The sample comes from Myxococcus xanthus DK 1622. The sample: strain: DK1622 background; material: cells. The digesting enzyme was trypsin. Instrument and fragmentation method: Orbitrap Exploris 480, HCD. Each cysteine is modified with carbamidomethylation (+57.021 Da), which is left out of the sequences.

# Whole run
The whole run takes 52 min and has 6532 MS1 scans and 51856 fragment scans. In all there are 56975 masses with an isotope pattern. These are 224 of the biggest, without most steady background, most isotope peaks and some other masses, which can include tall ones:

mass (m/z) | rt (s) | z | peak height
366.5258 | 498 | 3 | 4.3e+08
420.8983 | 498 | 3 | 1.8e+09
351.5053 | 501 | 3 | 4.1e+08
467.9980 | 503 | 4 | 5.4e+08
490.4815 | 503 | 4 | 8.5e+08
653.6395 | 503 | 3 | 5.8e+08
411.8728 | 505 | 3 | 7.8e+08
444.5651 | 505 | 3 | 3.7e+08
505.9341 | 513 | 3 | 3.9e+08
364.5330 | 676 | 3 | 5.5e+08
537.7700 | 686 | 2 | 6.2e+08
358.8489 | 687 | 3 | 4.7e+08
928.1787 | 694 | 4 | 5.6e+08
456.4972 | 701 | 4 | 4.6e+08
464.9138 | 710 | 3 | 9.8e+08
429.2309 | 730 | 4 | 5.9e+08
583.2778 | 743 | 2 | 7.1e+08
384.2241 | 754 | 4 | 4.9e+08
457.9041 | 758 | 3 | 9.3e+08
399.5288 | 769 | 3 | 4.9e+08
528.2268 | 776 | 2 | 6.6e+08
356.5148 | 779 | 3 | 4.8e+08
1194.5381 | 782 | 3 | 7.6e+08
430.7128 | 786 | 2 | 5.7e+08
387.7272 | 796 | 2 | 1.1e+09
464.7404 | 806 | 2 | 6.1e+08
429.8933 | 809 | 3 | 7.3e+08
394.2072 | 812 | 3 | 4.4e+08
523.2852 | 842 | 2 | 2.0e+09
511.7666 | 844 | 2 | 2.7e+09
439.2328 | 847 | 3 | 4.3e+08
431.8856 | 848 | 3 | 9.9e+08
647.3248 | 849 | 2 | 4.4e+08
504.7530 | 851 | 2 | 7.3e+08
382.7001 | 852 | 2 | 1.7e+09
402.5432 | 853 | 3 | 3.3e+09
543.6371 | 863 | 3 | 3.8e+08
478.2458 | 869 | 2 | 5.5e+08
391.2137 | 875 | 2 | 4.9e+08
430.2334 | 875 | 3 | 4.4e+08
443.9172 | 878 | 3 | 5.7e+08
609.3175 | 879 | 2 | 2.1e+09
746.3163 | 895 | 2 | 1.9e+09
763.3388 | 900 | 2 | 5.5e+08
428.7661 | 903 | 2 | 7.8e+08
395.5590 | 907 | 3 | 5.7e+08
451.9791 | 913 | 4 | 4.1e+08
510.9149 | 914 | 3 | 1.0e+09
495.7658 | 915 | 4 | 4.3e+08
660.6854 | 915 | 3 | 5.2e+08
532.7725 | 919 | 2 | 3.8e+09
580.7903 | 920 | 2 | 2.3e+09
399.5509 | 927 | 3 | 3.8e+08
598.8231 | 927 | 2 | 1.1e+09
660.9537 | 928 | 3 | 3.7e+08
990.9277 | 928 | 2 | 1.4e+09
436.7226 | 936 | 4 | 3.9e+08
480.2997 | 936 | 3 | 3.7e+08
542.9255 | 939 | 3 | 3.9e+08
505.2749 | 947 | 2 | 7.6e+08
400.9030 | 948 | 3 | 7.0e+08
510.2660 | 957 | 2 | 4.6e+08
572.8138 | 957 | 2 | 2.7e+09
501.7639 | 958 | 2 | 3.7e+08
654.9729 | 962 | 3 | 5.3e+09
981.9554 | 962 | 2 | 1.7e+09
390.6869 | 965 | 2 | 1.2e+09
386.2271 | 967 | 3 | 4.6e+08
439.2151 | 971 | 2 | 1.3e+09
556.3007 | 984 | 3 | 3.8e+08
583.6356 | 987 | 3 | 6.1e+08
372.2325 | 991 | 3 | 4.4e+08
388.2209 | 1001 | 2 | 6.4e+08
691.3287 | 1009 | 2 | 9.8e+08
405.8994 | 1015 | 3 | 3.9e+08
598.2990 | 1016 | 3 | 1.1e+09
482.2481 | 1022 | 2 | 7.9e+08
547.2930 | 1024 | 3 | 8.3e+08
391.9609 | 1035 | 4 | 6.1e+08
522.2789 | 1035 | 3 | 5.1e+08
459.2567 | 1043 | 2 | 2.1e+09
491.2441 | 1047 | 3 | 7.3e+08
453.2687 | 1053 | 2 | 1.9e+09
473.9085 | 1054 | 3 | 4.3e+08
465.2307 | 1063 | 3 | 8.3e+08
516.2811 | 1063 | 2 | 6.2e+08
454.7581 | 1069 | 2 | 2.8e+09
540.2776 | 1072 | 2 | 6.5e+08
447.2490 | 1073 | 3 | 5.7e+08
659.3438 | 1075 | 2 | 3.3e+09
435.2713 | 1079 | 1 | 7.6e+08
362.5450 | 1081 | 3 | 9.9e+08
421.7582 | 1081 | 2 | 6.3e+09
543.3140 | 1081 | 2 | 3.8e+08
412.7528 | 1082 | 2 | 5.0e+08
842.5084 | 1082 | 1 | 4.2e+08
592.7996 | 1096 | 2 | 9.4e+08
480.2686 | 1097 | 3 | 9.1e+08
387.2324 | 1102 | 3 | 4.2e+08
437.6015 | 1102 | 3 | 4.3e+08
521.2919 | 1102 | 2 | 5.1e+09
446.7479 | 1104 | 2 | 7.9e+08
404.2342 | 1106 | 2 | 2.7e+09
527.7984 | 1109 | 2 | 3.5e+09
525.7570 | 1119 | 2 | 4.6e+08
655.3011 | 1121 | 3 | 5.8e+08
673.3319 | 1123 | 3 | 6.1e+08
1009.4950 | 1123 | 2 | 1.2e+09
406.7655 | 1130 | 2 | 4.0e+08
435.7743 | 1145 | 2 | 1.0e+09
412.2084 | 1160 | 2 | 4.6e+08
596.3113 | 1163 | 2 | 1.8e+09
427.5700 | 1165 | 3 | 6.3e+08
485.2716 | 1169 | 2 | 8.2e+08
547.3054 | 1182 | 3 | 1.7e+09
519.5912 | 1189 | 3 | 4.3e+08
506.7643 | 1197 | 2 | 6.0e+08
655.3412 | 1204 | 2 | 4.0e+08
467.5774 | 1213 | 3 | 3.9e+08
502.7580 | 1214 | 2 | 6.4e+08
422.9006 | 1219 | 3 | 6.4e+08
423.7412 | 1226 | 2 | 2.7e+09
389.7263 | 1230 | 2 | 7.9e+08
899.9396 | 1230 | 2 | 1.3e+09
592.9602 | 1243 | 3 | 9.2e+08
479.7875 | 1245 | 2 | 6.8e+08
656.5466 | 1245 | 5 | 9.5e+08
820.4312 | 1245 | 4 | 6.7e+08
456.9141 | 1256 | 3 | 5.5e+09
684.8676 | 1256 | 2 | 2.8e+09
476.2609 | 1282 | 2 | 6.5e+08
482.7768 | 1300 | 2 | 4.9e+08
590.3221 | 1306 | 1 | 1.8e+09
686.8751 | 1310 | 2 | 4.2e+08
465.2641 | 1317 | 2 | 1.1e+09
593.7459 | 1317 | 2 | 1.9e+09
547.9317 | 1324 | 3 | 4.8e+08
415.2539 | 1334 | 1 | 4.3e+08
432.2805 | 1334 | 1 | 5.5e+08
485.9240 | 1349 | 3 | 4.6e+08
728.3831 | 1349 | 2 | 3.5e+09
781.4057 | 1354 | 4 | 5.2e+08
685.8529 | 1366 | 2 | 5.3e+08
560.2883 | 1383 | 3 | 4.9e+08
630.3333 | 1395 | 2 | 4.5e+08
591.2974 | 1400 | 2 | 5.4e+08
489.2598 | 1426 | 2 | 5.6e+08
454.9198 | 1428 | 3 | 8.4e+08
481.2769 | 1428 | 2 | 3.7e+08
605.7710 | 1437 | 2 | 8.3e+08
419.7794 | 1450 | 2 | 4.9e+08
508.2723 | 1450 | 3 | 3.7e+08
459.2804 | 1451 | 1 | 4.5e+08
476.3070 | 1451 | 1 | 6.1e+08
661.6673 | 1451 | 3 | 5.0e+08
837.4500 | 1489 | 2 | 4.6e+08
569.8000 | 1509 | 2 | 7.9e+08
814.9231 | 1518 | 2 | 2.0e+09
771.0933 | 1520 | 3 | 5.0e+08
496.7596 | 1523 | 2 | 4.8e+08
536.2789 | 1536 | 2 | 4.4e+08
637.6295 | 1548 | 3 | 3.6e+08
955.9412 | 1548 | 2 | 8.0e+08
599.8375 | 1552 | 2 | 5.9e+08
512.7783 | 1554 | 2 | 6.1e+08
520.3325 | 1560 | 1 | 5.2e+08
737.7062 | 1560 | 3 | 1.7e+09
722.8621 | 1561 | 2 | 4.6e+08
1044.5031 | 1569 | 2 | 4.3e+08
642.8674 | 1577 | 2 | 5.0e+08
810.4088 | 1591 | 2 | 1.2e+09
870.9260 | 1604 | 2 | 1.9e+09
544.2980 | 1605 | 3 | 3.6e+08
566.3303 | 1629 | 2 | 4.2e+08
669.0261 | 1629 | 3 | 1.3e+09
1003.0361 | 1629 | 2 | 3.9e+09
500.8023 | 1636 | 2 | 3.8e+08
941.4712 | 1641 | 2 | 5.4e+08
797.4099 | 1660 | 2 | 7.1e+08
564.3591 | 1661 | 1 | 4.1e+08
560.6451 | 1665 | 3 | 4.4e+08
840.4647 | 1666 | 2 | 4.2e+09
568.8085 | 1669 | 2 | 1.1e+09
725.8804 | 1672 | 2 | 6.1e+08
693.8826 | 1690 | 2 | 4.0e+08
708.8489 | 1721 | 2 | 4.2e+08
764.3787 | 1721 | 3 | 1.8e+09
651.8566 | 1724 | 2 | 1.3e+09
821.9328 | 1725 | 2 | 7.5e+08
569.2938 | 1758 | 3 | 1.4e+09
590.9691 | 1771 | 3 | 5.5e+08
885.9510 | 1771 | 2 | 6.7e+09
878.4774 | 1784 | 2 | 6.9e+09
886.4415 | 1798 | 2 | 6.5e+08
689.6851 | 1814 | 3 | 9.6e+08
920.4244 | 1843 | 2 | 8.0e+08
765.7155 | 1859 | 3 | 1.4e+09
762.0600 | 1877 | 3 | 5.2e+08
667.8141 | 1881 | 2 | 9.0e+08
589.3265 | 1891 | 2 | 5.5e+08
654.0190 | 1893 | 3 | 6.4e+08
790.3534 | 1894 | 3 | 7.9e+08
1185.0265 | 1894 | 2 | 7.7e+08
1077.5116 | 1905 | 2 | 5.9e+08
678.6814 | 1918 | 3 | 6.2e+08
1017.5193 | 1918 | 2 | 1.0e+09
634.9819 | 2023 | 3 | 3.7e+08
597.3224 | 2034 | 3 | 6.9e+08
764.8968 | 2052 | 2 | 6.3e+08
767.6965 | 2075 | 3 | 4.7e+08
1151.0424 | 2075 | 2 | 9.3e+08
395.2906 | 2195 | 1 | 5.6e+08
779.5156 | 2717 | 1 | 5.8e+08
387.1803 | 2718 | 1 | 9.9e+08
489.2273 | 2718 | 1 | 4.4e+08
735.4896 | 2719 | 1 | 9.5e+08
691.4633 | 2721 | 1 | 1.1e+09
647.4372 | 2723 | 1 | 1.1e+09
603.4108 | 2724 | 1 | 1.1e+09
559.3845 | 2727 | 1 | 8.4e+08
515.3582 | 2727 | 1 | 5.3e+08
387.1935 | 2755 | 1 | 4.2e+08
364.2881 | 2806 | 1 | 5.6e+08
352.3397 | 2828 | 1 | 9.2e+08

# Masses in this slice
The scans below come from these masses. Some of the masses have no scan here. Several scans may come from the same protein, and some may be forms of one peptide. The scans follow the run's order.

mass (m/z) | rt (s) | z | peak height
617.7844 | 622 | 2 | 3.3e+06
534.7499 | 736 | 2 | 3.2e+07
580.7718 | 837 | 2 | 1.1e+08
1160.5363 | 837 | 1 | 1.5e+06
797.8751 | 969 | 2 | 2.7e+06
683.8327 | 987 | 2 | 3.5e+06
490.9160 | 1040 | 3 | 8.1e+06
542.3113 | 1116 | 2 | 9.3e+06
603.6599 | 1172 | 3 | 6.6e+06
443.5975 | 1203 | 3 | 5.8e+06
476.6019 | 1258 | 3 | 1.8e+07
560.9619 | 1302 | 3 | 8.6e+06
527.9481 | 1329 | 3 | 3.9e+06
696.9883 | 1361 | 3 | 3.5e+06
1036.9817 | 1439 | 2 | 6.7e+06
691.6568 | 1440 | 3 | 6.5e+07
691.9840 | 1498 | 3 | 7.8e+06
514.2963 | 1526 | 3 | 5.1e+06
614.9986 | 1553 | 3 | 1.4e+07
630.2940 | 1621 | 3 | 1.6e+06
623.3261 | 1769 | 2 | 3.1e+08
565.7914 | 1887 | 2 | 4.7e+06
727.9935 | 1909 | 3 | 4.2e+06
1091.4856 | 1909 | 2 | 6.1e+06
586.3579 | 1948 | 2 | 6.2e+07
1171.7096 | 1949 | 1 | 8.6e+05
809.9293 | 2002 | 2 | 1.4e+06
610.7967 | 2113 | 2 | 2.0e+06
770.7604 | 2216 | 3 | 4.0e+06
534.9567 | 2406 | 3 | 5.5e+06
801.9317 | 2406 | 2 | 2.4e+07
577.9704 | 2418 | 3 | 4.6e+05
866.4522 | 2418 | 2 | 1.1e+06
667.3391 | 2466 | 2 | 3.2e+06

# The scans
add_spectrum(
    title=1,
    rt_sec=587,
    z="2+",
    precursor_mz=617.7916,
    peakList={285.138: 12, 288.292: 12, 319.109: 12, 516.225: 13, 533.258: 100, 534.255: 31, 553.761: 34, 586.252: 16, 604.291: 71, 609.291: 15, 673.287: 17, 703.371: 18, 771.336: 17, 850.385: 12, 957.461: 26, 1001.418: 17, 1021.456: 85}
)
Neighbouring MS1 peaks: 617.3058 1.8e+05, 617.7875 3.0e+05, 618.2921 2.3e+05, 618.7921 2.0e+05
Peptide candidates:
1) NVGNM[Oxidation]VAPSDSK | 0.99
Protein: carbonic anhydrase (cynT, Q1D328)
Fragment ions: 516.225 = y5-17; 533.258 = y5; 604.291 = y6; 703.371 = y7; 850.385 = y8; 957.461 = y10-64; 1001.418 = b10; 1021.456 = y10

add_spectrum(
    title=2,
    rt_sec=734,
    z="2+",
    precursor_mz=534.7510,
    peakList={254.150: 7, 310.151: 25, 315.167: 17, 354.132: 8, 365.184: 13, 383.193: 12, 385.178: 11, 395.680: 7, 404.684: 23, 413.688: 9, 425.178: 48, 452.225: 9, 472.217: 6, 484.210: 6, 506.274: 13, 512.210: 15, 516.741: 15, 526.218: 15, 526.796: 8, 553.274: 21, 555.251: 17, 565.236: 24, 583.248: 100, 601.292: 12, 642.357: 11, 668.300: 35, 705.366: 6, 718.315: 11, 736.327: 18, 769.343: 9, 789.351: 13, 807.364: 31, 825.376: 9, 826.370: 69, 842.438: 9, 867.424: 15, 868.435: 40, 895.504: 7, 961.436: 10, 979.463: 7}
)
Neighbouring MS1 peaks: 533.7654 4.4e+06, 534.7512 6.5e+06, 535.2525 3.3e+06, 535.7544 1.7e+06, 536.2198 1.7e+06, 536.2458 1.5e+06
Peptide candidates:
1) ELGTDTHAPGA | 0.99
Protein: carbonic anhydrase (cynT, Q1D328)
Fragment ions: 310.151 = internal THA; 315.167 = y4; 383.193 = b4-18; 385.178 = y8^2; 404.684 = y9-18^2; 413.688 = y9^2; 425.178 = internal DTHA; 452.225 = y5; 553.274 = y6; 668.300 = y7; 736.327 = b7-18; 769.343 = y8; 807.364 = b8-18; 825.376 = b8; 826.370 = y9; 961.436 = b10-18

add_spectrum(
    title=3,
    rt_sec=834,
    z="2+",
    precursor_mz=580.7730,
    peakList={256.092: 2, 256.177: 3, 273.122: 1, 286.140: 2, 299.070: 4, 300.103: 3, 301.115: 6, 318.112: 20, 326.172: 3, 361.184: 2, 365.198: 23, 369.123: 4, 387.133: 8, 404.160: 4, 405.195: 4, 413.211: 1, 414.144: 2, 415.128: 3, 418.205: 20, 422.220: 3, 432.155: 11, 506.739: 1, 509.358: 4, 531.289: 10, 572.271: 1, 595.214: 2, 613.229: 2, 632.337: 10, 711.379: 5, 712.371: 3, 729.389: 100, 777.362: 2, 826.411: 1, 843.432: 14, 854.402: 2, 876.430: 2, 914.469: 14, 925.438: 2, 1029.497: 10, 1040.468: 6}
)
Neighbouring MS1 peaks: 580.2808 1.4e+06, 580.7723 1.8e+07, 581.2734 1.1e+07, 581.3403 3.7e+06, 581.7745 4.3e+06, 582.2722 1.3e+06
Peptide candidates:
1) MDANPTLGEGR | 0.99
Protein: carbonic anhydrase (cynT, Q1D328)
Fragment ions: 300.103 = b3-18; 301.115 = internal DAN; 318.112 = b3; 361.184 = y3; 365.198 = y7^2; 404.160 = a4; 413.211 = y8-18^2; 414.144 = b4-18; 415.128 = b4-17; 418.205 = y4; 422.220 = y8^2; 432.155 = b4; 506.739 = y10-17^2; 531.289 = y5; 613.229 = b6-17; 632.337 = y6; 711.379 = y7-18; 729.389 = y7; 826.411 = y8-17; 843.432 = y8; 914.469 = y9; 1029.497 = y10

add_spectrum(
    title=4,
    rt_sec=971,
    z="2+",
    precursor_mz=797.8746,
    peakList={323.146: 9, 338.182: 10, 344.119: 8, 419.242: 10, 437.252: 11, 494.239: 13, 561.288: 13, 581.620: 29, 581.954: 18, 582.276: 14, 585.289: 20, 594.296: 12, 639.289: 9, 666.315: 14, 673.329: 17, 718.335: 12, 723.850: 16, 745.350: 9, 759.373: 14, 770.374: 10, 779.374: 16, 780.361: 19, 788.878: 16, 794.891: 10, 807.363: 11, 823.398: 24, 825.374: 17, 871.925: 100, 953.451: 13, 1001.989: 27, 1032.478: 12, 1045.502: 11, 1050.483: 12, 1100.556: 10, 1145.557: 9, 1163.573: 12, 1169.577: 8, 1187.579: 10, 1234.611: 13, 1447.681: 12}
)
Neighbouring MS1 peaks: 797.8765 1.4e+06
Peptide candidates:
1) ELGTDTHAPGALANGNG | 0.90
Protein: carbonic anhydrase (cynT, Q1D328)
Fragment ions: 344.119 = y4-17; 666.315 = b14-17^2; 673.329 = y8; 770.374 = y9; 788.878 = p-18^2; 807.363 = b8-18; 825.374 = b8; 1032.478 = b11-18; 1050.483 = b11; 1145.557 = b12-18; 1163.573 = b12; 1234.611 = b13; 1447.681 = y16-18

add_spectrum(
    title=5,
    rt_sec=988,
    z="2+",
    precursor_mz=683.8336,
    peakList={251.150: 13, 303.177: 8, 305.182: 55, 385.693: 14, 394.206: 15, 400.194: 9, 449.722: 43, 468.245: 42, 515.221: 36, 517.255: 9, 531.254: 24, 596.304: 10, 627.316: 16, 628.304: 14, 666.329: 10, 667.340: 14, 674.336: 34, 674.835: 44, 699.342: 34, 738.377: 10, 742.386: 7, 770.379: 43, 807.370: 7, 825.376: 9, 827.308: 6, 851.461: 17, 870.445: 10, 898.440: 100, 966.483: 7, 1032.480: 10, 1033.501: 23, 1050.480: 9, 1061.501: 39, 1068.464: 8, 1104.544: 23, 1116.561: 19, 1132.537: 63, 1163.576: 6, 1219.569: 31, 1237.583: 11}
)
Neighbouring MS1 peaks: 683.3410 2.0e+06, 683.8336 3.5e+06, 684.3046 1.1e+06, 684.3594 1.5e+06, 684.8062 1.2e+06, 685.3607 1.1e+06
Relative to scan 4, the neutral mass is about 228.08 Da lighter. Recurring here: that scan's b8, b11 and b12.
Peptide candidates:
1) ELGTDTHAPGALAN | 0.75
Protein: carbonic anhydrase (cynT, Q1D328), if the peptide is right
Fragment ions: 596.304 = y7-17; 674.835 = p-18^2; 807.370 = b8-18; 825.376 = b8; 966.483 = y10; 1032.480 = b11-18; 1050.480 = b11; 1163.576 = b12

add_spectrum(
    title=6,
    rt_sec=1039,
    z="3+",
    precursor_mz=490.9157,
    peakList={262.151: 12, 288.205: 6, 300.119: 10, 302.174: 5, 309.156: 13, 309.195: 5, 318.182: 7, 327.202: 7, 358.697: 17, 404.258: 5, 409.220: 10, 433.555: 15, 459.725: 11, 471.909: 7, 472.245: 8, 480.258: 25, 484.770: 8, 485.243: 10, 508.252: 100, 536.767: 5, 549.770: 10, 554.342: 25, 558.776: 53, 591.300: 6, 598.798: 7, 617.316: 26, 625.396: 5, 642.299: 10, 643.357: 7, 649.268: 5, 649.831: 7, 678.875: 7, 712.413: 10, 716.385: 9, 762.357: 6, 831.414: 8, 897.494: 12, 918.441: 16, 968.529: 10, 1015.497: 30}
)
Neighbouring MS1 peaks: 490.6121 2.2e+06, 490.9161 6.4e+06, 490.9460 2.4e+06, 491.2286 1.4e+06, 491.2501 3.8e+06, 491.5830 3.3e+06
Peptide candidates:
1) GPSLTPSDVHAYAR | 0.99
Protein: glutathione transferase (MXAN_1427, Q1DCD9)
Fragment ions: 300.119 = internal PSD; 302.174 = internal SLT; 358.697 = y6^2; 409.220 = y3; 459.725 = y8^2; 471.909 = y13^3; 472.245 = y13^3 M+1; 480.258 = y4; 485.243 = p-17^3; 508.252 = y9^2; 549.770 = y10-18^2; 558.776 = y10^2; 617.316 = y5; 649.831 = y12-18^2; 716.385 = y6; 831.414 = y7; 918.441 = y8; 1015.497 = y9

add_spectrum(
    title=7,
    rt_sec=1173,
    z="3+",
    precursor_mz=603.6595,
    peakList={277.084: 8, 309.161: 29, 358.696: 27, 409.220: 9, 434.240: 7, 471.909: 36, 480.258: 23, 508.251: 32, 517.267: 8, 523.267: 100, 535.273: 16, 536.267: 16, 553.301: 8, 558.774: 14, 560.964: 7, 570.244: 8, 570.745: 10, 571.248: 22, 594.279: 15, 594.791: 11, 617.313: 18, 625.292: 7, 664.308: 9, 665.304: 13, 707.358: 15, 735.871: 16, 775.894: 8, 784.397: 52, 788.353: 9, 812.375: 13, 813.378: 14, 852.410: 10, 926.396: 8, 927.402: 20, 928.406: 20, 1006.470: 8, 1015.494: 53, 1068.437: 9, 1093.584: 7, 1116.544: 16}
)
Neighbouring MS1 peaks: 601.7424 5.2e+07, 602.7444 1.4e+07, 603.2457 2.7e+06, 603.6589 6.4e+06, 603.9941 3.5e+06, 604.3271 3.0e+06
Relative to scan 6, the neutral mass is about 338.23 Da heavier. Recurring here: scan 6's y3, y4, y5, y6^2, y9, y9^2 and y10^2.
Peptide candidates:
1) KLPGPSLTPSDVHAYAR | 0.99
Protein: glutathione transferase (MXAN_1427, Q1DCD9)
Fragment ions: 309.161 = y5^2; 358.696 = y6^2; 409.220 = y3; 480.258 = y4; 508.251 = y9^2; 523.267 = y15^3; 553.301 = internal PGPSLT; 558.774 = y10^2; 560.964 = y16^3; 617.313 = y5; 707.358 = y13^2; 735.871 = y14^2; 784.397 = y15^2; 1015.494 = y9; 1093.584 = b11; 1116.544 = y10

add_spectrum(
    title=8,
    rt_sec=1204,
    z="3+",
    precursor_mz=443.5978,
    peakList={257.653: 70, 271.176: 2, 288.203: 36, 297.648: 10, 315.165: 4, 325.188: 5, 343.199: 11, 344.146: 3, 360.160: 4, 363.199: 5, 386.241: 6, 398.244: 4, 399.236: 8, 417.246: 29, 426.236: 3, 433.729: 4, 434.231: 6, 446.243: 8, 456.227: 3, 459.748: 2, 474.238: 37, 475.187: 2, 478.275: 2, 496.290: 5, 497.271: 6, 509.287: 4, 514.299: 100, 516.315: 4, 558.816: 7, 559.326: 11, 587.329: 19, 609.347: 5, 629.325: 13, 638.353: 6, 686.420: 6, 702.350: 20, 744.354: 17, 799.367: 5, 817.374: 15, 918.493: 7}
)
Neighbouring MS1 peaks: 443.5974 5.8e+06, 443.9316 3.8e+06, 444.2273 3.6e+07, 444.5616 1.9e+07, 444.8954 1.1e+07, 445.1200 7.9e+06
Peptide candidates:
1) LVVVDLTKGEQK | 0.55
Protein: glutathione transferase (MXAN_1427, Q1DCD9), if the peptide is right
Fragment ions: 459.748 = y8^2; 509.287 = y9^2; 558.816 = y10^2; 918.493 = y8

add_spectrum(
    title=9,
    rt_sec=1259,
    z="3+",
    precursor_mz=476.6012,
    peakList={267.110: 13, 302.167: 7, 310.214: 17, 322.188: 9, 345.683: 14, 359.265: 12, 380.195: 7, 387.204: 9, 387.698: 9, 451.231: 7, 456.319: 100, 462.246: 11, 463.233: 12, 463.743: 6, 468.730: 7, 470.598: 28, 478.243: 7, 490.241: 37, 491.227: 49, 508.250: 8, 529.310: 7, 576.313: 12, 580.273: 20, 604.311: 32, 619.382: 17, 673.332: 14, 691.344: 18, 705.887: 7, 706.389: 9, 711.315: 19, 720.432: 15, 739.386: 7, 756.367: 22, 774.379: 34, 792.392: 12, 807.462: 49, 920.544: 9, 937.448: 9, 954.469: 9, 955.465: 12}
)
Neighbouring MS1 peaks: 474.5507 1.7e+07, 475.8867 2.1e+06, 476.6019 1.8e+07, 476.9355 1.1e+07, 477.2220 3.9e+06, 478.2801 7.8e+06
Peptide candidates:
1) QLEHISTYPLVK | 0.99
Protein: carbonic anhydrase (cynT, Q1D328)
Fragment ions: 267.110 = internal EH; 302.167 = b5-18^2; 310.214 = internal PLV; 345.683 = b6-18^2; 359.265 = y3; 380.195 = internal LEH; 456.319 = y4; 470.598 = p-18^3; 490.241 = b4-18; 491.227 = b4-17; 508.250 = b4; 529.310 = y9^2; 604.311 = b5-17; 619.382 = y5; 691.344 = b6-17; 720.432 = y6; 792.392 = b7-17; 807.462 = y7; 920.544 = y8; 954.469 = b8-18; 955.465 = b8-17

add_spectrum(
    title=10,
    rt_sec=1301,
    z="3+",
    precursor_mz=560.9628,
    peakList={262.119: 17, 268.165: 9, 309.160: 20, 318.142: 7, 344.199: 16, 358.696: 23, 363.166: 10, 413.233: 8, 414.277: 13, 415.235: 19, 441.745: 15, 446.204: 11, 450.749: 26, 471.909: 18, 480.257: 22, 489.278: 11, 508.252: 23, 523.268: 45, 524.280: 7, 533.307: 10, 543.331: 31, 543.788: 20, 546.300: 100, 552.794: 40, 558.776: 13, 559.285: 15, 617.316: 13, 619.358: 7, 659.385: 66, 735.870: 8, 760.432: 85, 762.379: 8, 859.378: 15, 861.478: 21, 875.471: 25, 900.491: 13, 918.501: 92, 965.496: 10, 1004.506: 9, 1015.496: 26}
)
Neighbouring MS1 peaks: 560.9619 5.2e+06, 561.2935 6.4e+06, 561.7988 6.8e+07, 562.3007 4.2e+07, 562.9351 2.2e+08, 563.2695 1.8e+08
Relative to scan 7, the neutral mass is about 128.09 Da lighter. Recurring here: that scan's y5, y5^2, y6^2, y9, y9^2, y10^2, y14^2 and y15^3. Shifted by that mass: that scan's b11 to 965.496 (b10 here).
Peptide candidates:
1) LPGPSLTPSDVHAYAR | 0.90
Protein: glutathione transferase (MXAN_1427, Q1DCD9)
Fragment ions: 268.165 = b3; 309.160 = y5^2; 358.696 = y6^2; 471.909 = y13^3; 480.257 = y4; 508.252 = y9^2; 523.268 = y15^3; 558.776 = y10^2; 617.316 = y5; 735.870 = y14^2; 965.496 = b10; 1015.496 = y9
Probably mixed in: GFGTTLGNSLR, 2+, precursor 561.80. Ions: 262.119 = b3; 363.166 = b4; 489.278 = y4; 546.300 = y5; 659.385 = y6; 760.432 = y7; 861.478 = y8; 918.501 = y9

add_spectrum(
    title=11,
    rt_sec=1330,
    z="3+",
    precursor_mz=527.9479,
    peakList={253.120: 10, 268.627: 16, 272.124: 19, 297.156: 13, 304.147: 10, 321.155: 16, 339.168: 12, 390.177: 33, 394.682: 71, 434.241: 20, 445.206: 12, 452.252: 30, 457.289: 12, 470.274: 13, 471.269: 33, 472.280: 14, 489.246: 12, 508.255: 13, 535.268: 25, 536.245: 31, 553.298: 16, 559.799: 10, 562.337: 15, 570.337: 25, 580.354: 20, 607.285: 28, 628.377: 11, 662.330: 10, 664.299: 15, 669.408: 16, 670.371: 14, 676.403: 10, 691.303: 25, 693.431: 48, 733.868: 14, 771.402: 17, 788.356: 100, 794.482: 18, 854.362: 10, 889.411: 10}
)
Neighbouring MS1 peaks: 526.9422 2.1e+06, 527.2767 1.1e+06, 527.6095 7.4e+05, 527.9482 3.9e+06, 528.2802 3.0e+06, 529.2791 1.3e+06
Compared with scan 7, this peptide measures about 227.13 Da lighter. Moved by the same mass, divided by the ion's charge: that scan's y4 to 253.120 (y2 here), y5 to 390.177 (y3 here), y9 to 788.356 (y7 here), y9^2 to 394.682 (y7^2 here), y10 to 889.411 (y8 here).
Peptide candidates:
1) KLPGPSLTPSDVHAY | 0.99
Protein: glutathione transferase (MXAN_1427, Q1DCD9)
Fragment ions: 253.120 = y2; 339.168 = internal PGPS; 390.177 = y3; 394.682 = y7^2; 445.206 = y8^2; 452.252 = internal PGPSL; 489.246 = y4; 536.245 = internal PSDVH; 553.298 = internal PGPSLT; 562.337 = b6-18; 580.354 = b6; 607.285 = internal PSDVHA; 676.403 = b7-17; 691.303 = y6; 693.431 = b7; 788.356 = y7; 794.482 = b8; 889.411 = y8

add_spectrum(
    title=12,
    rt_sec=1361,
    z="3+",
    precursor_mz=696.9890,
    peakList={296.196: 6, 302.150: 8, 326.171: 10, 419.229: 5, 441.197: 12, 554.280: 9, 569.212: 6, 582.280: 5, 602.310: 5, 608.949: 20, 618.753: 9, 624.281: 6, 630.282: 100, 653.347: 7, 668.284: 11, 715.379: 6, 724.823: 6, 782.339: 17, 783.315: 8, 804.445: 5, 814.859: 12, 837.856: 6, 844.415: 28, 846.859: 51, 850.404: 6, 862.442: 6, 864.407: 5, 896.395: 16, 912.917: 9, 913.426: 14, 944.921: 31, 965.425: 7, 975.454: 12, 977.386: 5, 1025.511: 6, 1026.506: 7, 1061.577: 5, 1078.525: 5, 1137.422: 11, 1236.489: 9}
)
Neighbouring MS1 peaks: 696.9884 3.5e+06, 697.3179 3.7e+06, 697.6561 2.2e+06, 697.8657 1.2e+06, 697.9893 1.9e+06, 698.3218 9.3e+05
Peptide candidates:
1) SLPVEDIVVCGHSNCGAM[Oxidation]K | 0.99
Protein: carbonic anhydrase (cynT, Q1D328)
Fragment ions: 326.171 = internal PVE; 441.197 = internal PVED; 554.280 = internal PVEDI; 569.212 = y10^2; 618.753 = y11^2; 630.282 = y17^3; 653.347 = internal PVEDIV; 668.284 = y12^2; 724.823 = y13^2; 782.339 = y14^2; 783.315 = y7; 814.859 = y15-64^2; 837.856 = y15-18^2; 846.859 = y15^2; 896.395 = y16^2; 912.917 = y17-64^2; 913.426 = y17-64^2 M+1; 944.921 = y17^2; 977.386 = y9; 1137.422 = y10; 1236.489 = y11

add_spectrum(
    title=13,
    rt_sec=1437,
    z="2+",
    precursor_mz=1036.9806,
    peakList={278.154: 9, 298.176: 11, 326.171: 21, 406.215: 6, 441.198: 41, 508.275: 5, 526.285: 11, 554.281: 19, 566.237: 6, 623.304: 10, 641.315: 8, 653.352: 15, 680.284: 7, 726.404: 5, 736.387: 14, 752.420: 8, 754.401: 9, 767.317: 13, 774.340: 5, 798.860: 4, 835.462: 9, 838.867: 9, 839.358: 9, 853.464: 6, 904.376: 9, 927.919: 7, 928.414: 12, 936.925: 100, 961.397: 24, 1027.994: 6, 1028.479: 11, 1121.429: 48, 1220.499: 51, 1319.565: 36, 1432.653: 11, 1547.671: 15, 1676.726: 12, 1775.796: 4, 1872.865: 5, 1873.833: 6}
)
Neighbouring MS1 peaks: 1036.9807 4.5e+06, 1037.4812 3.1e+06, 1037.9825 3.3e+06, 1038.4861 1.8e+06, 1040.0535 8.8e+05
Against scan 12, the neutral mass is about 16.00 Da lighter. Shifted by that mass, divided by the ion's charge: that scan's y7 to 767.317, y9 to 961.397, y10 to 1121.429, y11 to 1220.499, y14^2 to 774.340.
Peptide candidates:
1) SLPVEDIVVCGHSNCGAMK | 0.99
Protein: carbonic anhydrase (cynT, Q1D328)
Fragment ions: 278.154 = y2; 298.176 = b3; 326.171 = internal PVE; 406.215 = y4; 441.198 = internal PVED; 508.275 = b5-18; 526.285 = b5; 554.281 = internal PVEDI; 566.237 = y5; 623.304 = b6-18; 641.315 = b6; 653.352 = internal PVEDIV; 680.284 = y6; 726.404 = a7; 736.387 = b7-18; 754.401 = b7; 767.317 = y7; 774.340 = y14^2; 835.462 = b8-18; 838.867 = y15^2; 853.464 = b8; 904.376 = y8; 927.919 = y17-18^2; 928.414 = y17-17^2; 936.925 = y17^2; 961.397 = y9; 1027.994 = p-18^2; 1028.479 = p-17^2; 1121.429 = y10; 1220.499 = y11; 1319.565 = y12; 1432.653 = y13; 1547.671 = y14; 1676.726 = y15; 1775.796 = y16; 1872.865 = y17

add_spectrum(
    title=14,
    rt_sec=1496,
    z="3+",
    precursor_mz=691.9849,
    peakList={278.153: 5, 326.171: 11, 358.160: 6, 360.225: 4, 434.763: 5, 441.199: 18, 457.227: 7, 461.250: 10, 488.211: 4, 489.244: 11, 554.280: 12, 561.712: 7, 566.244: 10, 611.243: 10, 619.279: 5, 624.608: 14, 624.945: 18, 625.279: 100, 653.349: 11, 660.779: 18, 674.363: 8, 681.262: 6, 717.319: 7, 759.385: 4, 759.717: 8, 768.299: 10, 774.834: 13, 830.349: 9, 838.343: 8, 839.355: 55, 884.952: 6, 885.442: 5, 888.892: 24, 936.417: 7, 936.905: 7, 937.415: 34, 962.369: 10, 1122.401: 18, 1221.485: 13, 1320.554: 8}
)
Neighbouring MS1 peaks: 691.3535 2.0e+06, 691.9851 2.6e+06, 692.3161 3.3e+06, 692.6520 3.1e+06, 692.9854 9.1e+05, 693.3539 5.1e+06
Against scan 13, this peptide measures about 0.99 Da heavier. The peaks in common include that scan's y2 and y5. Shifted by that mass: that scan's y6 to 681.262, y7 to 768.299, y9 to 962.369, y10 to 1122.401, y11 to 1221.485.
Peptide candidates:
1) SLPVEDIVVCGHSN[Deamidated]CGAMK | 0.98
Protein: carbonic anhydrase (cynT, Q1D328)
Fragment ions: 278.153 = y2; 326.171 = internal PVE; 358.160 = internal EDI; 441.199 = internal PVED; 457.227 = internal VEDI; 554.280 = internal PVEDI; 561.712 = y10^2; 566.244 = y5; 611.243 = y11^2; 625.279 = y17^3; 653.349 = internal PVEDIV; 660.779 = y12^2; 681.262 = y6; 717.319 = y13^2; 768.299 = y7; 774.834 = y14^2; 830.349 = y15-18^2; 839.355 = y15^2; 888.892 = y16^2; 937.415 = y17^2; 962.369 = y9; 1122.401 = y10; 1221.485 = y11; 1320.554 = y12

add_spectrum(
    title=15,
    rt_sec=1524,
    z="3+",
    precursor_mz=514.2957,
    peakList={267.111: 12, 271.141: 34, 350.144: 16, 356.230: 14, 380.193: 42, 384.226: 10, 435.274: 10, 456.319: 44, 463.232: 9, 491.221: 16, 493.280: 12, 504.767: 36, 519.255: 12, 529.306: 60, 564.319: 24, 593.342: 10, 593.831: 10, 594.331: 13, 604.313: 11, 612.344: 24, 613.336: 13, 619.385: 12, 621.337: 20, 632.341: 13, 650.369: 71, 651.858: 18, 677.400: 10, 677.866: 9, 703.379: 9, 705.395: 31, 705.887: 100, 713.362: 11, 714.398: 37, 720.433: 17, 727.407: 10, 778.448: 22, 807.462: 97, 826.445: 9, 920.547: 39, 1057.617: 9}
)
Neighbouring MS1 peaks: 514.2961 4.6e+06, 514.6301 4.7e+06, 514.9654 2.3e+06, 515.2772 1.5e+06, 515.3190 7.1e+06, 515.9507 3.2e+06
Relative to scan 9, the neutral mass is about 113.08 Da heavier. The peaks in common include scan 9's y4, y5, y6, y7, y8 and y9^2. Moved by the same mass: that scan's b4 to 621.337 (b5 here).
Peptide candidates:
1) LQLEHISTYPLVK | 0.99
Protein: carbonic anhydrase (cynT, Q1D328)
Fragment ions: 267.111 = internal EH; 380.193 = internal LEH; 456.319 = y4; 493.280 = internal LEHI; 529.306 = y9^2; 593.342 = a5; 593.831 = y10^2; 594.331 = y10^2 M+1; 604.313 = b5-17; 619.385 = y5; 621.337 = b5; 650.369 = y11^2; 705.395 = y12-18^2; 705.887 = y12-17^2; 714.398 = y12^2; 720.433 = y6; 807.462 = y7; 920.547 = y8; 1057.617 = y9

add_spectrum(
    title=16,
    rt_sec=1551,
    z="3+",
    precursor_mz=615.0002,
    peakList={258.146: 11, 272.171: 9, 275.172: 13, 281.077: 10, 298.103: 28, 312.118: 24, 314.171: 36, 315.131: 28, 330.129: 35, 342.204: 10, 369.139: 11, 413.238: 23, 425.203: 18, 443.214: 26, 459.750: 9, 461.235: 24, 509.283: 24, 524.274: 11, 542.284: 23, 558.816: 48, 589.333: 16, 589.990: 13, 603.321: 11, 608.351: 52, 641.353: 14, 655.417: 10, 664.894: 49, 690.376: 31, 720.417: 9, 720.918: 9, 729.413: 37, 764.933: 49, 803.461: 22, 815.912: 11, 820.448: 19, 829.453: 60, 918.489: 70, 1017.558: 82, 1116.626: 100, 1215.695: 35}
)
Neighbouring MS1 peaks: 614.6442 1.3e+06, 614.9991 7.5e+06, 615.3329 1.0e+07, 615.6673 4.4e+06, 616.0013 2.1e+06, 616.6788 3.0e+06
Peptide candidates:
1) GQEAELVVVDLTKGEQK | 0.99
Protein: glutathione transferase (MXAN_1427, Q1DCD9)
Fragment ions: 258.146 = y2-17; 275.172 = y2; 298.103 = b3-17; 312.118 = internal EAE-18; 314.171 = internal AEL; 315.131 = b3; 330.129 = internal EAE; 342.204 = internal ELV; 369.139 = b4-17; 413.238 = internal AELV; 443.214 = internal EAEL; 459.750 = y8^2; 461.235 = y4; 509.283 = y9^2; 558.816 = y10^2; 589.333 = y5; 608.351 = y11^2; 664.894 = y12^2; 690.376 = y6; 729.413 = y13^2; 764.933 = y14^2; 803.461 = y7; 820.448 = y15-18^2; 829.453 = y15^2; 918.489 = y8; 1017.558 = y9; 1116.626 = y10; 1215.695 = y11

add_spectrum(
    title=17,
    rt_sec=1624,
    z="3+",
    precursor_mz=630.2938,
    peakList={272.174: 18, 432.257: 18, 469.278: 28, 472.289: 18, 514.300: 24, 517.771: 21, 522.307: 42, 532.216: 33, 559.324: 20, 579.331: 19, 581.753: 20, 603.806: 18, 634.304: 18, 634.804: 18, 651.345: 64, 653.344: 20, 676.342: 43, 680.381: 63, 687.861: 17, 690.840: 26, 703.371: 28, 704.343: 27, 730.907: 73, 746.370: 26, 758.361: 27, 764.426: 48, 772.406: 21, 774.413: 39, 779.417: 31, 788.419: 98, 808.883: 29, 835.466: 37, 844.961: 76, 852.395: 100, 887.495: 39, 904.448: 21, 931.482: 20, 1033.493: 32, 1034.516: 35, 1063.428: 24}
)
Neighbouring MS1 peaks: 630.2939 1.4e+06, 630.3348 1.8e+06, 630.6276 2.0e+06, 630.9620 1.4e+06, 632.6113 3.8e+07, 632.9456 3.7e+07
Peptide candidates:
1) GQSTGDQSEAAALEFSLR with a sodium ion in place of a proton (+21.982 Da) (unlocalised) | 0.40
Protein: carbonic anhydrase (cynT, Q1D328), if the peptide is right
Fragment ions: 522.307 = y4; 651.345 = y5; 758.361 = y14^2; 764.426 = y6; 808.883 = y15^2; 835.466 = y7; 852.395 = y16^2

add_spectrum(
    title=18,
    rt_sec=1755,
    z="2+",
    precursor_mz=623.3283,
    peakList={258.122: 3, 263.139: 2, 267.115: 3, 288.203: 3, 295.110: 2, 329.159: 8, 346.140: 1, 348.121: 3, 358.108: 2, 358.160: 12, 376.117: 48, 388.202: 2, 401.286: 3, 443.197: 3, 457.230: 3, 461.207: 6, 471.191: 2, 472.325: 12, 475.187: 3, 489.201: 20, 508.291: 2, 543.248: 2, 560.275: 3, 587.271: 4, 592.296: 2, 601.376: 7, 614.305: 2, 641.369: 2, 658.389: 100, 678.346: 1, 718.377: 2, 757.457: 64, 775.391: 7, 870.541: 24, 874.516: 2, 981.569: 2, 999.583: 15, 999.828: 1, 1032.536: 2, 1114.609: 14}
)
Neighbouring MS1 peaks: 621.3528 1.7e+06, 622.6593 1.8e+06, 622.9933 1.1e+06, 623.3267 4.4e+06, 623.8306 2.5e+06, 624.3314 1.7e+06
Peptide candidates:
1) MDELVGEALLR | 0.99
Protein: carbonic anhydrase (cynT, Q1D328)
Fragment ions: 288.203 = y2; 348.121 = a3; 358.108 = b3-18; 358.160 = internal DEL; 376.117 = b3; 401.286 = y3; 457.230 = internal DELV; 461.207 = a4; 471.191 = b4-18; 472.325 = y4; 489.201 = b4; 658.389 = y6; 757.457 = y7; 870.541 = y8; 981.569 = y9-18; 999.583 = y9; 1114.609 = y10

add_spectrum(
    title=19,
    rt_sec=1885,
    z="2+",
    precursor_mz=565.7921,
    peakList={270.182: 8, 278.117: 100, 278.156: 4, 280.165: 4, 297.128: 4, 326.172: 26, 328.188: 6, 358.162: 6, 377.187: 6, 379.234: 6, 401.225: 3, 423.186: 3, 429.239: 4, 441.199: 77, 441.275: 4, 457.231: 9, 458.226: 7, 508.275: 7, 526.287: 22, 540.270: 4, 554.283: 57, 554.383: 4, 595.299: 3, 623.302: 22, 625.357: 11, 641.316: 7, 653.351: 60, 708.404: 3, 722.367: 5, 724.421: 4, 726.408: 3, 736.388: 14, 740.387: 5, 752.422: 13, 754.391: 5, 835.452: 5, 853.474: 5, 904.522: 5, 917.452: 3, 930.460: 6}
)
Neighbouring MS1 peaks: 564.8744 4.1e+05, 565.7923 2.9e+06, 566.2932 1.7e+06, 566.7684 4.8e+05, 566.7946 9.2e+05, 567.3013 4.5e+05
Compared with scan 13, this peptide measures about 942.38 Da lighter. The peaks in common include scan 13's b5, b6, b7 and b8. Shifted by that mass: scan 13's y11 to 278.117 (y2 here), y12 to 377.187 (y3 here).
Peptide candidates:
1) SLPVEDIVVC | 0.99
Protein: carbonic anhydrase (cynT, Q1D328)
Fragment ions: 270.182 = a3; 278.117 = y2; 280.165 = b3-18; 326.172 = internal PVE; 328.188 = internal DIV; 358.162 = internal EDI; 377.187 = y3; 379.234 = b4-18; 441.199 = internal PVED; 457.231 = internal VEDI; 508.275 = b5-18; 526.287 = b5; 554.283 = internal PVEDI; 623.302 = b6-18; 641.316 = b6; 653.351 = internal PVEDIV; 726.408 = a7; 736.388 = b7-18; 754.391 = b7; 835.452 = b8-18; 853.474 = b8; 930.460 = y8

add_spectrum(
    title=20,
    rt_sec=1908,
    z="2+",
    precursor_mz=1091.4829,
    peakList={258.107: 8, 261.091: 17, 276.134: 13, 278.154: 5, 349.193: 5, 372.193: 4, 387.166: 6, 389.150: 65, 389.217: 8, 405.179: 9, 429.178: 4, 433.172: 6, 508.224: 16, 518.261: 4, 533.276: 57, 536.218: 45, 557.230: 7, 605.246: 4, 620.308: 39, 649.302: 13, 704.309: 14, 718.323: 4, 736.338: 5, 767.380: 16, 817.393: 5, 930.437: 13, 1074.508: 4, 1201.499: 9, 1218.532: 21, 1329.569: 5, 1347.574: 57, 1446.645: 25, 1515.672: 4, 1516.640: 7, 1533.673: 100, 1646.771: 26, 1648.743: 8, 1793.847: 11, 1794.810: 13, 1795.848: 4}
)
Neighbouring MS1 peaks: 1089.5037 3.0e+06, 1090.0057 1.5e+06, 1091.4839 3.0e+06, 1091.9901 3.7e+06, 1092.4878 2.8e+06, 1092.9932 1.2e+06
Peptide candidates:
1) MEQFISVEQCYFSPSAMK | 0.99
Protein: glutathione transferase (MXAN_1427, Q1DCD9)
Fragment ions: 258.107 = internal EQ; 261.091 = b2; 276.134 = internal QF; 278.154 = y2; 349.193 = y3; 387.166 = internal EQF-18; 389.150 = b3; 389.217 = internal QFI; 405.179 = internal EQF; 508.224 = a4; 518.261 = internal EQFI; 533.276 = y5; 536.218 = b4; 620.308 = y6; 649.302 = b5; 718.323 = b6-18; 736.338 = b6; 767.380 = y7; 817.393 = b7-18; 930.437 = y8; 1201.499 = y10-17; 1218.532 = y10; 1329.569 = y11-18; 1347.574 = y11; 1446.645 = y12; 1515.672 = y13-18; 1516.640 = y13-17; 1533.673 = y13; 1646.771 = y14

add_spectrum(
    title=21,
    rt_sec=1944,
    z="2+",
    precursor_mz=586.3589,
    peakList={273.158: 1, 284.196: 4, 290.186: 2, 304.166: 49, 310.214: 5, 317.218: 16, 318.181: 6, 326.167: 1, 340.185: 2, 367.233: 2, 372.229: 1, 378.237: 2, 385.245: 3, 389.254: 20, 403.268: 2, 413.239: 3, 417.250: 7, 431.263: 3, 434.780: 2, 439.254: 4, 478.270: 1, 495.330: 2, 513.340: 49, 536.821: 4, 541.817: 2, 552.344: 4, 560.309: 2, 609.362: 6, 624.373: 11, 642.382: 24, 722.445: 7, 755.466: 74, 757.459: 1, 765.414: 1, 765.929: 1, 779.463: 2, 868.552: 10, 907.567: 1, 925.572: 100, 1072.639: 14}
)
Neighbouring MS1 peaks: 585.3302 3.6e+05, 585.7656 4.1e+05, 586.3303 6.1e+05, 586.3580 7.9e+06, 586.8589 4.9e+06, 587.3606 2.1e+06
Peptide candidates:
1) VFGIIEPVLGK | 0.99
Protein: glutathione transferase (MXAN_1427, Q1DCD9)
Fragment ions: 284.196 = internal GII; 304.166 = b3; 310.214 = internal PVL; 317.218 = y3; 318.181 = internal FGI; 340.185 = internal IEP; 367.233 = internal PVLG; 378.237 = y7^2; 389.254 = a4; 413.239 = internal GIIE; 417.250 = b4; 431.263 = internal FGII; 434.780 = y8^2; 439.254 = internal IEPV; 513.340 = y5; 536.821 = y10^2; 624.373 = y6-18; 642.382 = y6; 755.466 = y7; 868.552 = y8; 907.567 = y9-18; 925.572 = y9; 1072.639 = y10

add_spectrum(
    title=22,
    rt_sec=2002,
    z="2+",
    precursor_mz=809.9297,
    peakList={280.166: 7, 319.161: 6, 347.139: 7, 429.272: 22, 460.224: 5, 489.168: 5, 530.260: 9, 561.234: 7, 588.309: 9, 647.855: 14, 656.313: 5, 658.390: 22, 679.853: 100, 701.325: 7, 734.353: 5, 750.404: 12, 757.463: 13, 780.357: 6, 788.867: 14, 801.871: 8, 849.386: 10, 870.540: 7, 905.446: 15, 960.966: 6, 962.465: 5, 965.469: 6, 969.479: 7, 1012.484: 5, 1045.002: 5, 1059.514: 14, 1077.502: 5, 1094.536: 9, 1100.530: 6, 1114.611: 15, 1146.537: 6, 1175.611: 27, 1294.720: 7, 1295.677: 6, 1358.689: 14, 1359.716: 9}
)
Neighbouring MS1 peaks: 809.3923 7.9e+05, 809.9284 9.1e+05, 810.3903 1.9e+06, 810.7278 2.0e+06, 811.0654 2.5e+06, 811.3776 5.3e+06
Against scan 18, the neutral mass is about 373.20 Da heavier. The peaks in common include scan 18's y6, y7, y8 and y10.
Peptide candidates:
1) FIPM[Oxidation]DELVGEALLR | 0.90
Protein: carbonic anhydrase (cynT, Q1D328)
Fragment ions: 489.168 = internal PM[Oxidation]DE; 647.855 = y12-64^2; 658.390 = y6; 679.853 = y12^2; 757.463 = y7; 870.540 = y8; 1114.611 = y10; 1358.689 = y12

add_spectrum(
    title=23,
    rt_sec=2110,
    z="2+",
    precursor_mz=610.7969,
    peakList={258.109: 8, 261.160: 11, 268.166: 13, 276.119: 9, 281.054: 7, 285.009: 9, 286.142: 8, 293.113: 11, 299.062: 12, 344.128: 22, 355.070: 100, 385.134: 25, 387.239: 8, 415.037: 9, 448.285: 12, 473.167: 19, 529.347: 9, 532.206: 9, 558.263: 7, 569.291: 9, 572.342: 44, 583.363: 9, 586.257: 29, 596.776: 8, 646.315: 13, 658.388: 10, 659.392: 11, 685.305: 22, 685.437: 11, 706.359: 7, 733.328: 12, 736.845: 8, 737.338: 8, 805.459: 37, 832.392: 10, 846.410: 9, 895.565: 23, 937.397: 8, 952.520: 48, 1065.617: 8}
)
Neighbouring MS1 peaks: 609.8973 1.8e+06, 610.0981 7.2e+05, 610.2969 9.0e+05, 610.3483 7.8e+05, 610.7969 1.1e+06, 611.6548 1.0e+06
Peptide candidates:
1) FIPMDELVGEA | 0.80
Protein: carbonic anhydrase (cynT, Q1D328), if the peptide is right
Fragment ions: 258.109 = y3-18; 261.160 = b2; 276.119 = y3; 733.328 = b6; 846.410 = b7

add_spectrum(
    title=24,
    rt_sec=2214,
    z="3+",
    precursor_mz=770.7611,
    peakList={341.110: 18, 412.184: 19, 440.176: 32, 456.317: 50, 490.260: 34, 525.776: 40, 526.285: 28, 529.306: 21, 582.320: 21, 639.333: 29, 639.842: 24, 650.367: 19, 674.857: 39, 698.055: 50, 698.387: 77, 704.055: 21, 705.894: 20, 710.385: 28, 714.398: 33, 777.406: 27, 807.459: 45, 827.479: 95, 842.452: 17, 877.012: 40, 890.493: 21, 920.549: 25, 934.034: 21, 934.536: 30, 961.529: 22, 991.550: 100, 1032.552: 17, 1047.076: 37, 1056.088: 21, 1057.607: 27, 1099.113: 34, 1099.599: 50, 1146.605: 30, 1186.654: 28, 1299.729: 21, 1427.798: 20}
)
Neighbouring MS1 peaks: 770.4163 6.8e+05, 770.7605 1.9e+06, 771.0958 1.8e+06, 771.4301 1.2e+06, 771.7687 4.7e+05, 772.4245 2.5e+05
Against scan 15, this peptide measures about 769.40 Da heavier. Recurring here: scan 15's y4, y7, y8, y9, y9^2, y11^2 and y12^2.
Peptide candidates:
1) LSQN[Deamidated]NVLLQLEHISTYPLVK | 0.50
2) LSQNN[Deamidated]VLLQLEHISTYPLVK | 0.45
The peaks do not settle the modification site.
Protein: carbonic anhydrase (cynT, Q1D328)
Fragment ions under the best match: 456.317 = y4; 529.306 = y9^2; 650.367 = y11^2; 704.055 = y18^3; 705.894 = y12-17^2; 714.398 = y12^2; 807.459 = y7; 827.479 = y14^2; 877.012 = y15^2; 920.549 = y8; 934.034 = y16^2; 934.536 = y16^2 M+1; 991.550 = y17^2; 1047.076 = y18-17^2; 1057.607 = y9; 1099.113 = y19^2; 1186.654 = y10; 1299.729 = y11; 1427.798 = y12

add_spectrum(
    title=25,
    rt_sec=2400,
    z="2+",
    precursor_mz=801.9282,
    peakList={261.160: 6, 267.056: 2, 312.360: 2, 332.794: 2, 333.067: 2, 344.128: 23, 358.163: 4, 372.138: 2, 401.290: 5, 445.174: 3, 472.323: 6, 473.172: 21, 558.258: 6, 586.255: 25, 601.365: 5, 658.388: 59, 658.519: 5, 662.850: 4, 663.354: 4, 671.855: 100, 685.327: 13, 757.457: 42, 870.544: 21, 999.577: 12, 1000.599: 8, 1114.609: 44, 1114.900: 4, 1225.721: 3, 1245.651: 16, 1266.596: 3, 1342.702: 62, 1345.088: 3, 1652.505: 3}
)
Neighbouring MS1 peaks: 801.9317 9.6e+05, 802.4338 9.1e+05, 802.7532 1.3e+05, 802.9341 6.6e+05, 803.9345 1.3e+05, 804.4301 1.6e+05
Against scan 22, the neutral mass is about 16.00 Da lighter. Shared peaks include that scan's y6, y7, y8 and y10. Moved by the same mass, divided by the ion's charge: scan 22's y12 to 1342.702, y12^2 to 671.855.
Peptide candidates:
1) FIPMDELVGEALLR | 0.99
Protein: carbonic anhydrase (cynT, Q1D328)
Fragment ions: 261.160 = b2; 344.128 = internal PMD; 358.163 = internal DEL; 401.290 = y3; 472.323 = y4; 473.172 = internal PMDE; 586.255 = internal PMDEL; 601.365 = y5; 658.388 = y6; 662.850 = y12-18^2; 663.354 = y12-18^2 M+1; 671.855 = y12^2; 757.457 = y7; 870.544 = y8; 999.577 = y9; 1114.609 = y10; 1245.651 = y11; 1342.702 = y12

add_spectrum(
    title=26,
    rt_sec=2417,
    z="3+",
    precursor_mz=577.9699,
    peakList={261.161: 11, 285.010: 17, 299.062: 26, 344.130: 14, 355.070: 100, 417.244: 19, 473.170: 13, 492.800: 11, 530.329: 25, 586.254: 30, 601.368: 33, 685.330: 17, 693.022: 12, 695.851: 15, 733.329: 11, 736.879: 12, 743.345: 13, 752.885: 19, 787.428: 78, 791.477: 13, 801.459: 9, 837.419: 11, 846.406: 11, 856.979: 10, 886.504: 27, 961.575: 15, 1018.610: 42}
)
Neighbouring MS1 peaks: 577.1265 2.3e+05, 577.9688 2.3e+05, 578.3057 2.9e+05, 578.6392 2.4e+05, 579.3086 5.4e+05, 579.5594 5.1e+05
Relative to scan 25, this peptide measures about 129.05 Da heavier. Shared peaks include scan 25's b2. Moved by the same mass: scan 25's y3 to 530.329 (y4 here), y4 to 601.368 (y5 here), y6 to 787.428 (y7 here), y7 to 886.504 (y8 here).
Peptide candidates:
1) FIPMDELVGEALLRE | 0.99
Protein: carbonic anhydrase (cynT, Q1D328)
Fragment ions: 261.161 = b2; 344.130 = internal PMD; 417.244 = y3; 473.170 = internal PMDE; 530.329 = y4; 586.254 = internal PMDEL; 601.368 = y5; 733.329 = b6; 787.428 = y7; 846.406 = b7; 886.504 = y8

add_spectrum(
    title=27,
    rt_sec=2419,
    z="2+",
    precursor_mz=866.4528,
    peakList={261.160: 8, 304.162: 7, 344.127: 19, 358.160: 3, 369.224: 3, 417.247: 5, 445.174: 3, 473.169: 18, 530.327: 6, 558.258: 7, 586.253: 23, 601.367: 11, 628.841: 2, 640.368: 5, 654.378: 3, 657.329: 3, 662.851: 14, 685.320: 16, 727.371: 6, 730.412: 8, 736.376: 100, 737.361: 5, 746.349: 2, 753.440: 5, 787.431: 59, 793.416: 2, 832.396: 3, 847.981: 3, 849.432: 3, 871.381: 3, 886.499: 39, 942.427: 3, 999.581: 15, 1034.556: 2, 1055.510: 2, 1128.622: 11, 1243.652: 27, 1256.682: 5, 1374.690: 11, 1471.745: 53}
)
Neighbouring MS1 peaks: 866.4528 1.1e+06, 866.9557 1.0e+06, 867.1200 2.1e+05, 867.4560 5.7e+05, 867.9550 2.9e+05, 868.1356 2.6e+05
Same neutral mass as scan 26, in a different charge state and at about the same time. Shared peaks include that scan's b2, y3, y4, y5, y7 and y8.
Peptide candidates:
1) FIPMDELVGEALLRE | 0.99
Protein: carbonic anhydrase (cynT, Q1D328)
Fragment ions: 261.160 = b2; 304.162 = y2; 344.127 = internal PMD; 358.160 = internal DEL; 417.247 = y3; 473.169 = internal PMDE; 530.327 = y4; 586.253 = internal PMDEL; 601.367 = y5; 685.320 = internal PMDELV; 727.371 = y13-18^2; 730.412 = y6; 736.376 = y13^2; 787.431 = y7; 886.499 = y8; 999.581 = y9; 1128.622 = y10; 1243.652 = y11; 1374.690 = y12; 1471.745 = y13

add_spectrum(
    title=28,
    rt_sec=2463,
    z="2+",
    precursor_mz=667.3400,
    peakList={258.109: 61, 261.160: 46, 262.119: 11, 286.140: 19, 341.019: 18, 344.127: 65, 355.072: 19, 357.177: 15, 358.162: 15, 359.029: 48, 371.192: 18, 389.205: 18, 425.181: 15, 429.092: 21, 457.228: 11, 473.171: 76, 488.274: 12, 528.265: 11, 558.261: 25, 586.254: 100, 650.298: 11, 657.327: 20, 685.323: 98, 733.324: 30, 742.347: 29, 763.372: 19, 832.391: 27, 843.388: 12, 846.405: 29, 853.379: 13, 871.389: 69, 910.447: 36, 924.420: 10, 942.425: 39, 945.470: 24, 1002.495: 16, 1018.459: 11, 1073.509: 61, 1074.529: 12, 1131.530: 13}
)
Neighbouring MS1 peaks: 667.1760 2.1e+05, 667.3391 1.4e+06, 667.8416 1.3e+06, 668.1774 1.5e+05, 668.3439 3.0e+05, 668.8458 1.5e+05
Compared with scan 25, this peptide measures about 269.18 Da lighter. The peaks in common include that scan's b2. Moved by the same mass: scan 25's y6 to 389.205 (y4 here), y7 to 488.274 (y5 here), y12 to 1073.509 (y10 here).
Peptide candidates:
1) FIPMDELVGEAL | 0.99
Protein: carbonic anhydrase (cynT, Q1D328)
Fragment ions: 258.109 = internal GEA; 261.160 = b2; 286.140 = internal VGE; 344.127 = internal PMD; 357.177 = internal VGEA; 358.162 = internal DEL; 371.192 = y4-18; 389.205 = y4; 457.228 = internal DELV; 473.171 = internal PMDE; 488.274 = y5; 586.254 = internal PMDEL; 685.323 = internal PMDELV; 733.324 = b6; 846.405 = b7; 945.470 = b8; 1002.495 = b9; 1073.509 = y10; 1131.530 = b10

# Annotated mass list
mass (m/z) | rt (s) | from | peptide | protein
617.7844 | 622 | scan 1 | NVGNM[Oxidation]VAPSDSK | cynT
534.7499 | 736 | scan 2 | ELGTDTHAPGA | cynT
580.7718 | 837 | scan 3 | MDANPTLGEGR | cynT
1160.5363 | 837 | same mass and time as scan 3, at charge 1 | MDANPTLGEGR | cynT
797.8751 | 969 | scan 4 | ELGTDTHAPGALANGNG | cynT
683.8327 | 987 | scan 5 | ELGTDTHAPGALAN (uncertain) | cynT, if the peptide is right
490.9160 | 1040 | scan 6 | GPSLTPSDVHAYAR | glutathione transferase (Q1DCD9)
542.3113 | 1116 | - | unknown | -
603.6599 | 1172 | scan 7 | KLPGPSLTPSDVHAYAR | glutathione transferase (Q1DCD9)
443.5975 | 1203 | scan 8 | LVVVDLTKGEQK (uncertain) | glutathione transferase (Q1DCD9), if the peptide is right
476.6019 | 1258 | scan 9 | QLEHISTYPLVK | cynT
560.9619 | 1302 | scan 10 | LPGPSLTPSDVHAYAR | glutathione transferase (Q1DCD9)
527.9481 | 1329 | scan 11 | KLPGPSLTPSDVHAY | glutathione transferase (Q1DCD9)
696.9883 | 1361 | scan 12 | SLPVEDIVVCGHSNCGAM[Oxidation]K | cynT
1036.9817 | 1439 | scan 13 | SLPVEDIVVCGHSNCGAMK | cynT
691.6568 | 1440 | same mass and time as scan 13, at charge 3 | SLPVEDIVVCGHSNCGAMK | cynT
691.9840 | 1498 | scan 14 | SLPVEDIVVCGHSN[Deamidated]CGAMK | cynT
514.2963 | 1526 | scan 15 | LQLEHISTYPLVK | cynT
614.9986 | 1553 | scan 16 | GQEAELVVVDLTKGEQK | glutathione transferase (Q1DCD9)
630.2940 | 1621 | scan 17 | GQSTGDQSEAAALEFSLR with a sodium ion in place of a proton (+21.982 Da); the site is not settled (only a guess) | cynT, if the peptide is right
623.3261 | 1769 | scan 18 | MDELVGEALLR | cynT
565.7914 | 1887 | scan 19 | SLPVEDIVVC | cynT
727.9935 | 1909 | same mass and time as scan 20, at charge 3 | MEQFISVEQCYFSPSAMK | glutathione transferase (Q1DCD9)
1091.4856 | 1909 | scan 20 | MEQFISVEQCYFSPSAMK | glutathione transferase (Q1DCD9)
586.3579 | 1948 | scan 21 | VFGIIEPVLGK | glutathione transferase (Q1DCD9)
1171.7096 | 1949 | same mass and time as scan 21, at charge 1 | VFGIIEPVLGK | glutathione transferase (Q1DCD9)
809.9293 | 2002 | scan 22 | FIPM[Oxidation]DELVGEALLR | cynT
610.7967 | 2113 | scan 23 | FIPMDELVGEA (uncertain) | cynT, if the peptide is right
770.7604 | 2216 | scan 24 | LSQN[Deamidated]NVLLQLEHISTYPLVK (site uncertain) | cynT
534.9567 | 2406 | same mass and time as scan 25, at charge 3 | FIPMDELVGEALLR | cynT
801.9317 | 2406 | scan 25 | FIPMDELVGEALLR | cynT
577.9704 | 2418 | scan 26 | FIPMDELVGEALLRE | cynT
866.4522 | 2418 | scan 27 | FIPMDELVGEALLRE | cynT
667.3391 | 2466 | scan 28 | FIPMDELVGEAL | cynT

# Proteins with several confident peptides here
- Scans 1, 2, 3, 4, 9, 12, 13, 14, 15, 18, 19, 22, 24, 25, 26, 27 and 28: 13 peptides of carbonic anhydrase (cynT, Q1D328). These scans cover residues 62-73, 92-110, 138-148, 154-173 and 205-235 of its 246 residues. Scans 5, 17 and 23 may belong here too.
- Scans 6, 7, 10, 11, 16, 20 and 21: 7 peptides of glutathione transferase (MXAN_1427, Q1DCD9). These scans cover residues 23-39, 76-110 and 141-151 of its 208 residues. Scan 8 may belong here too.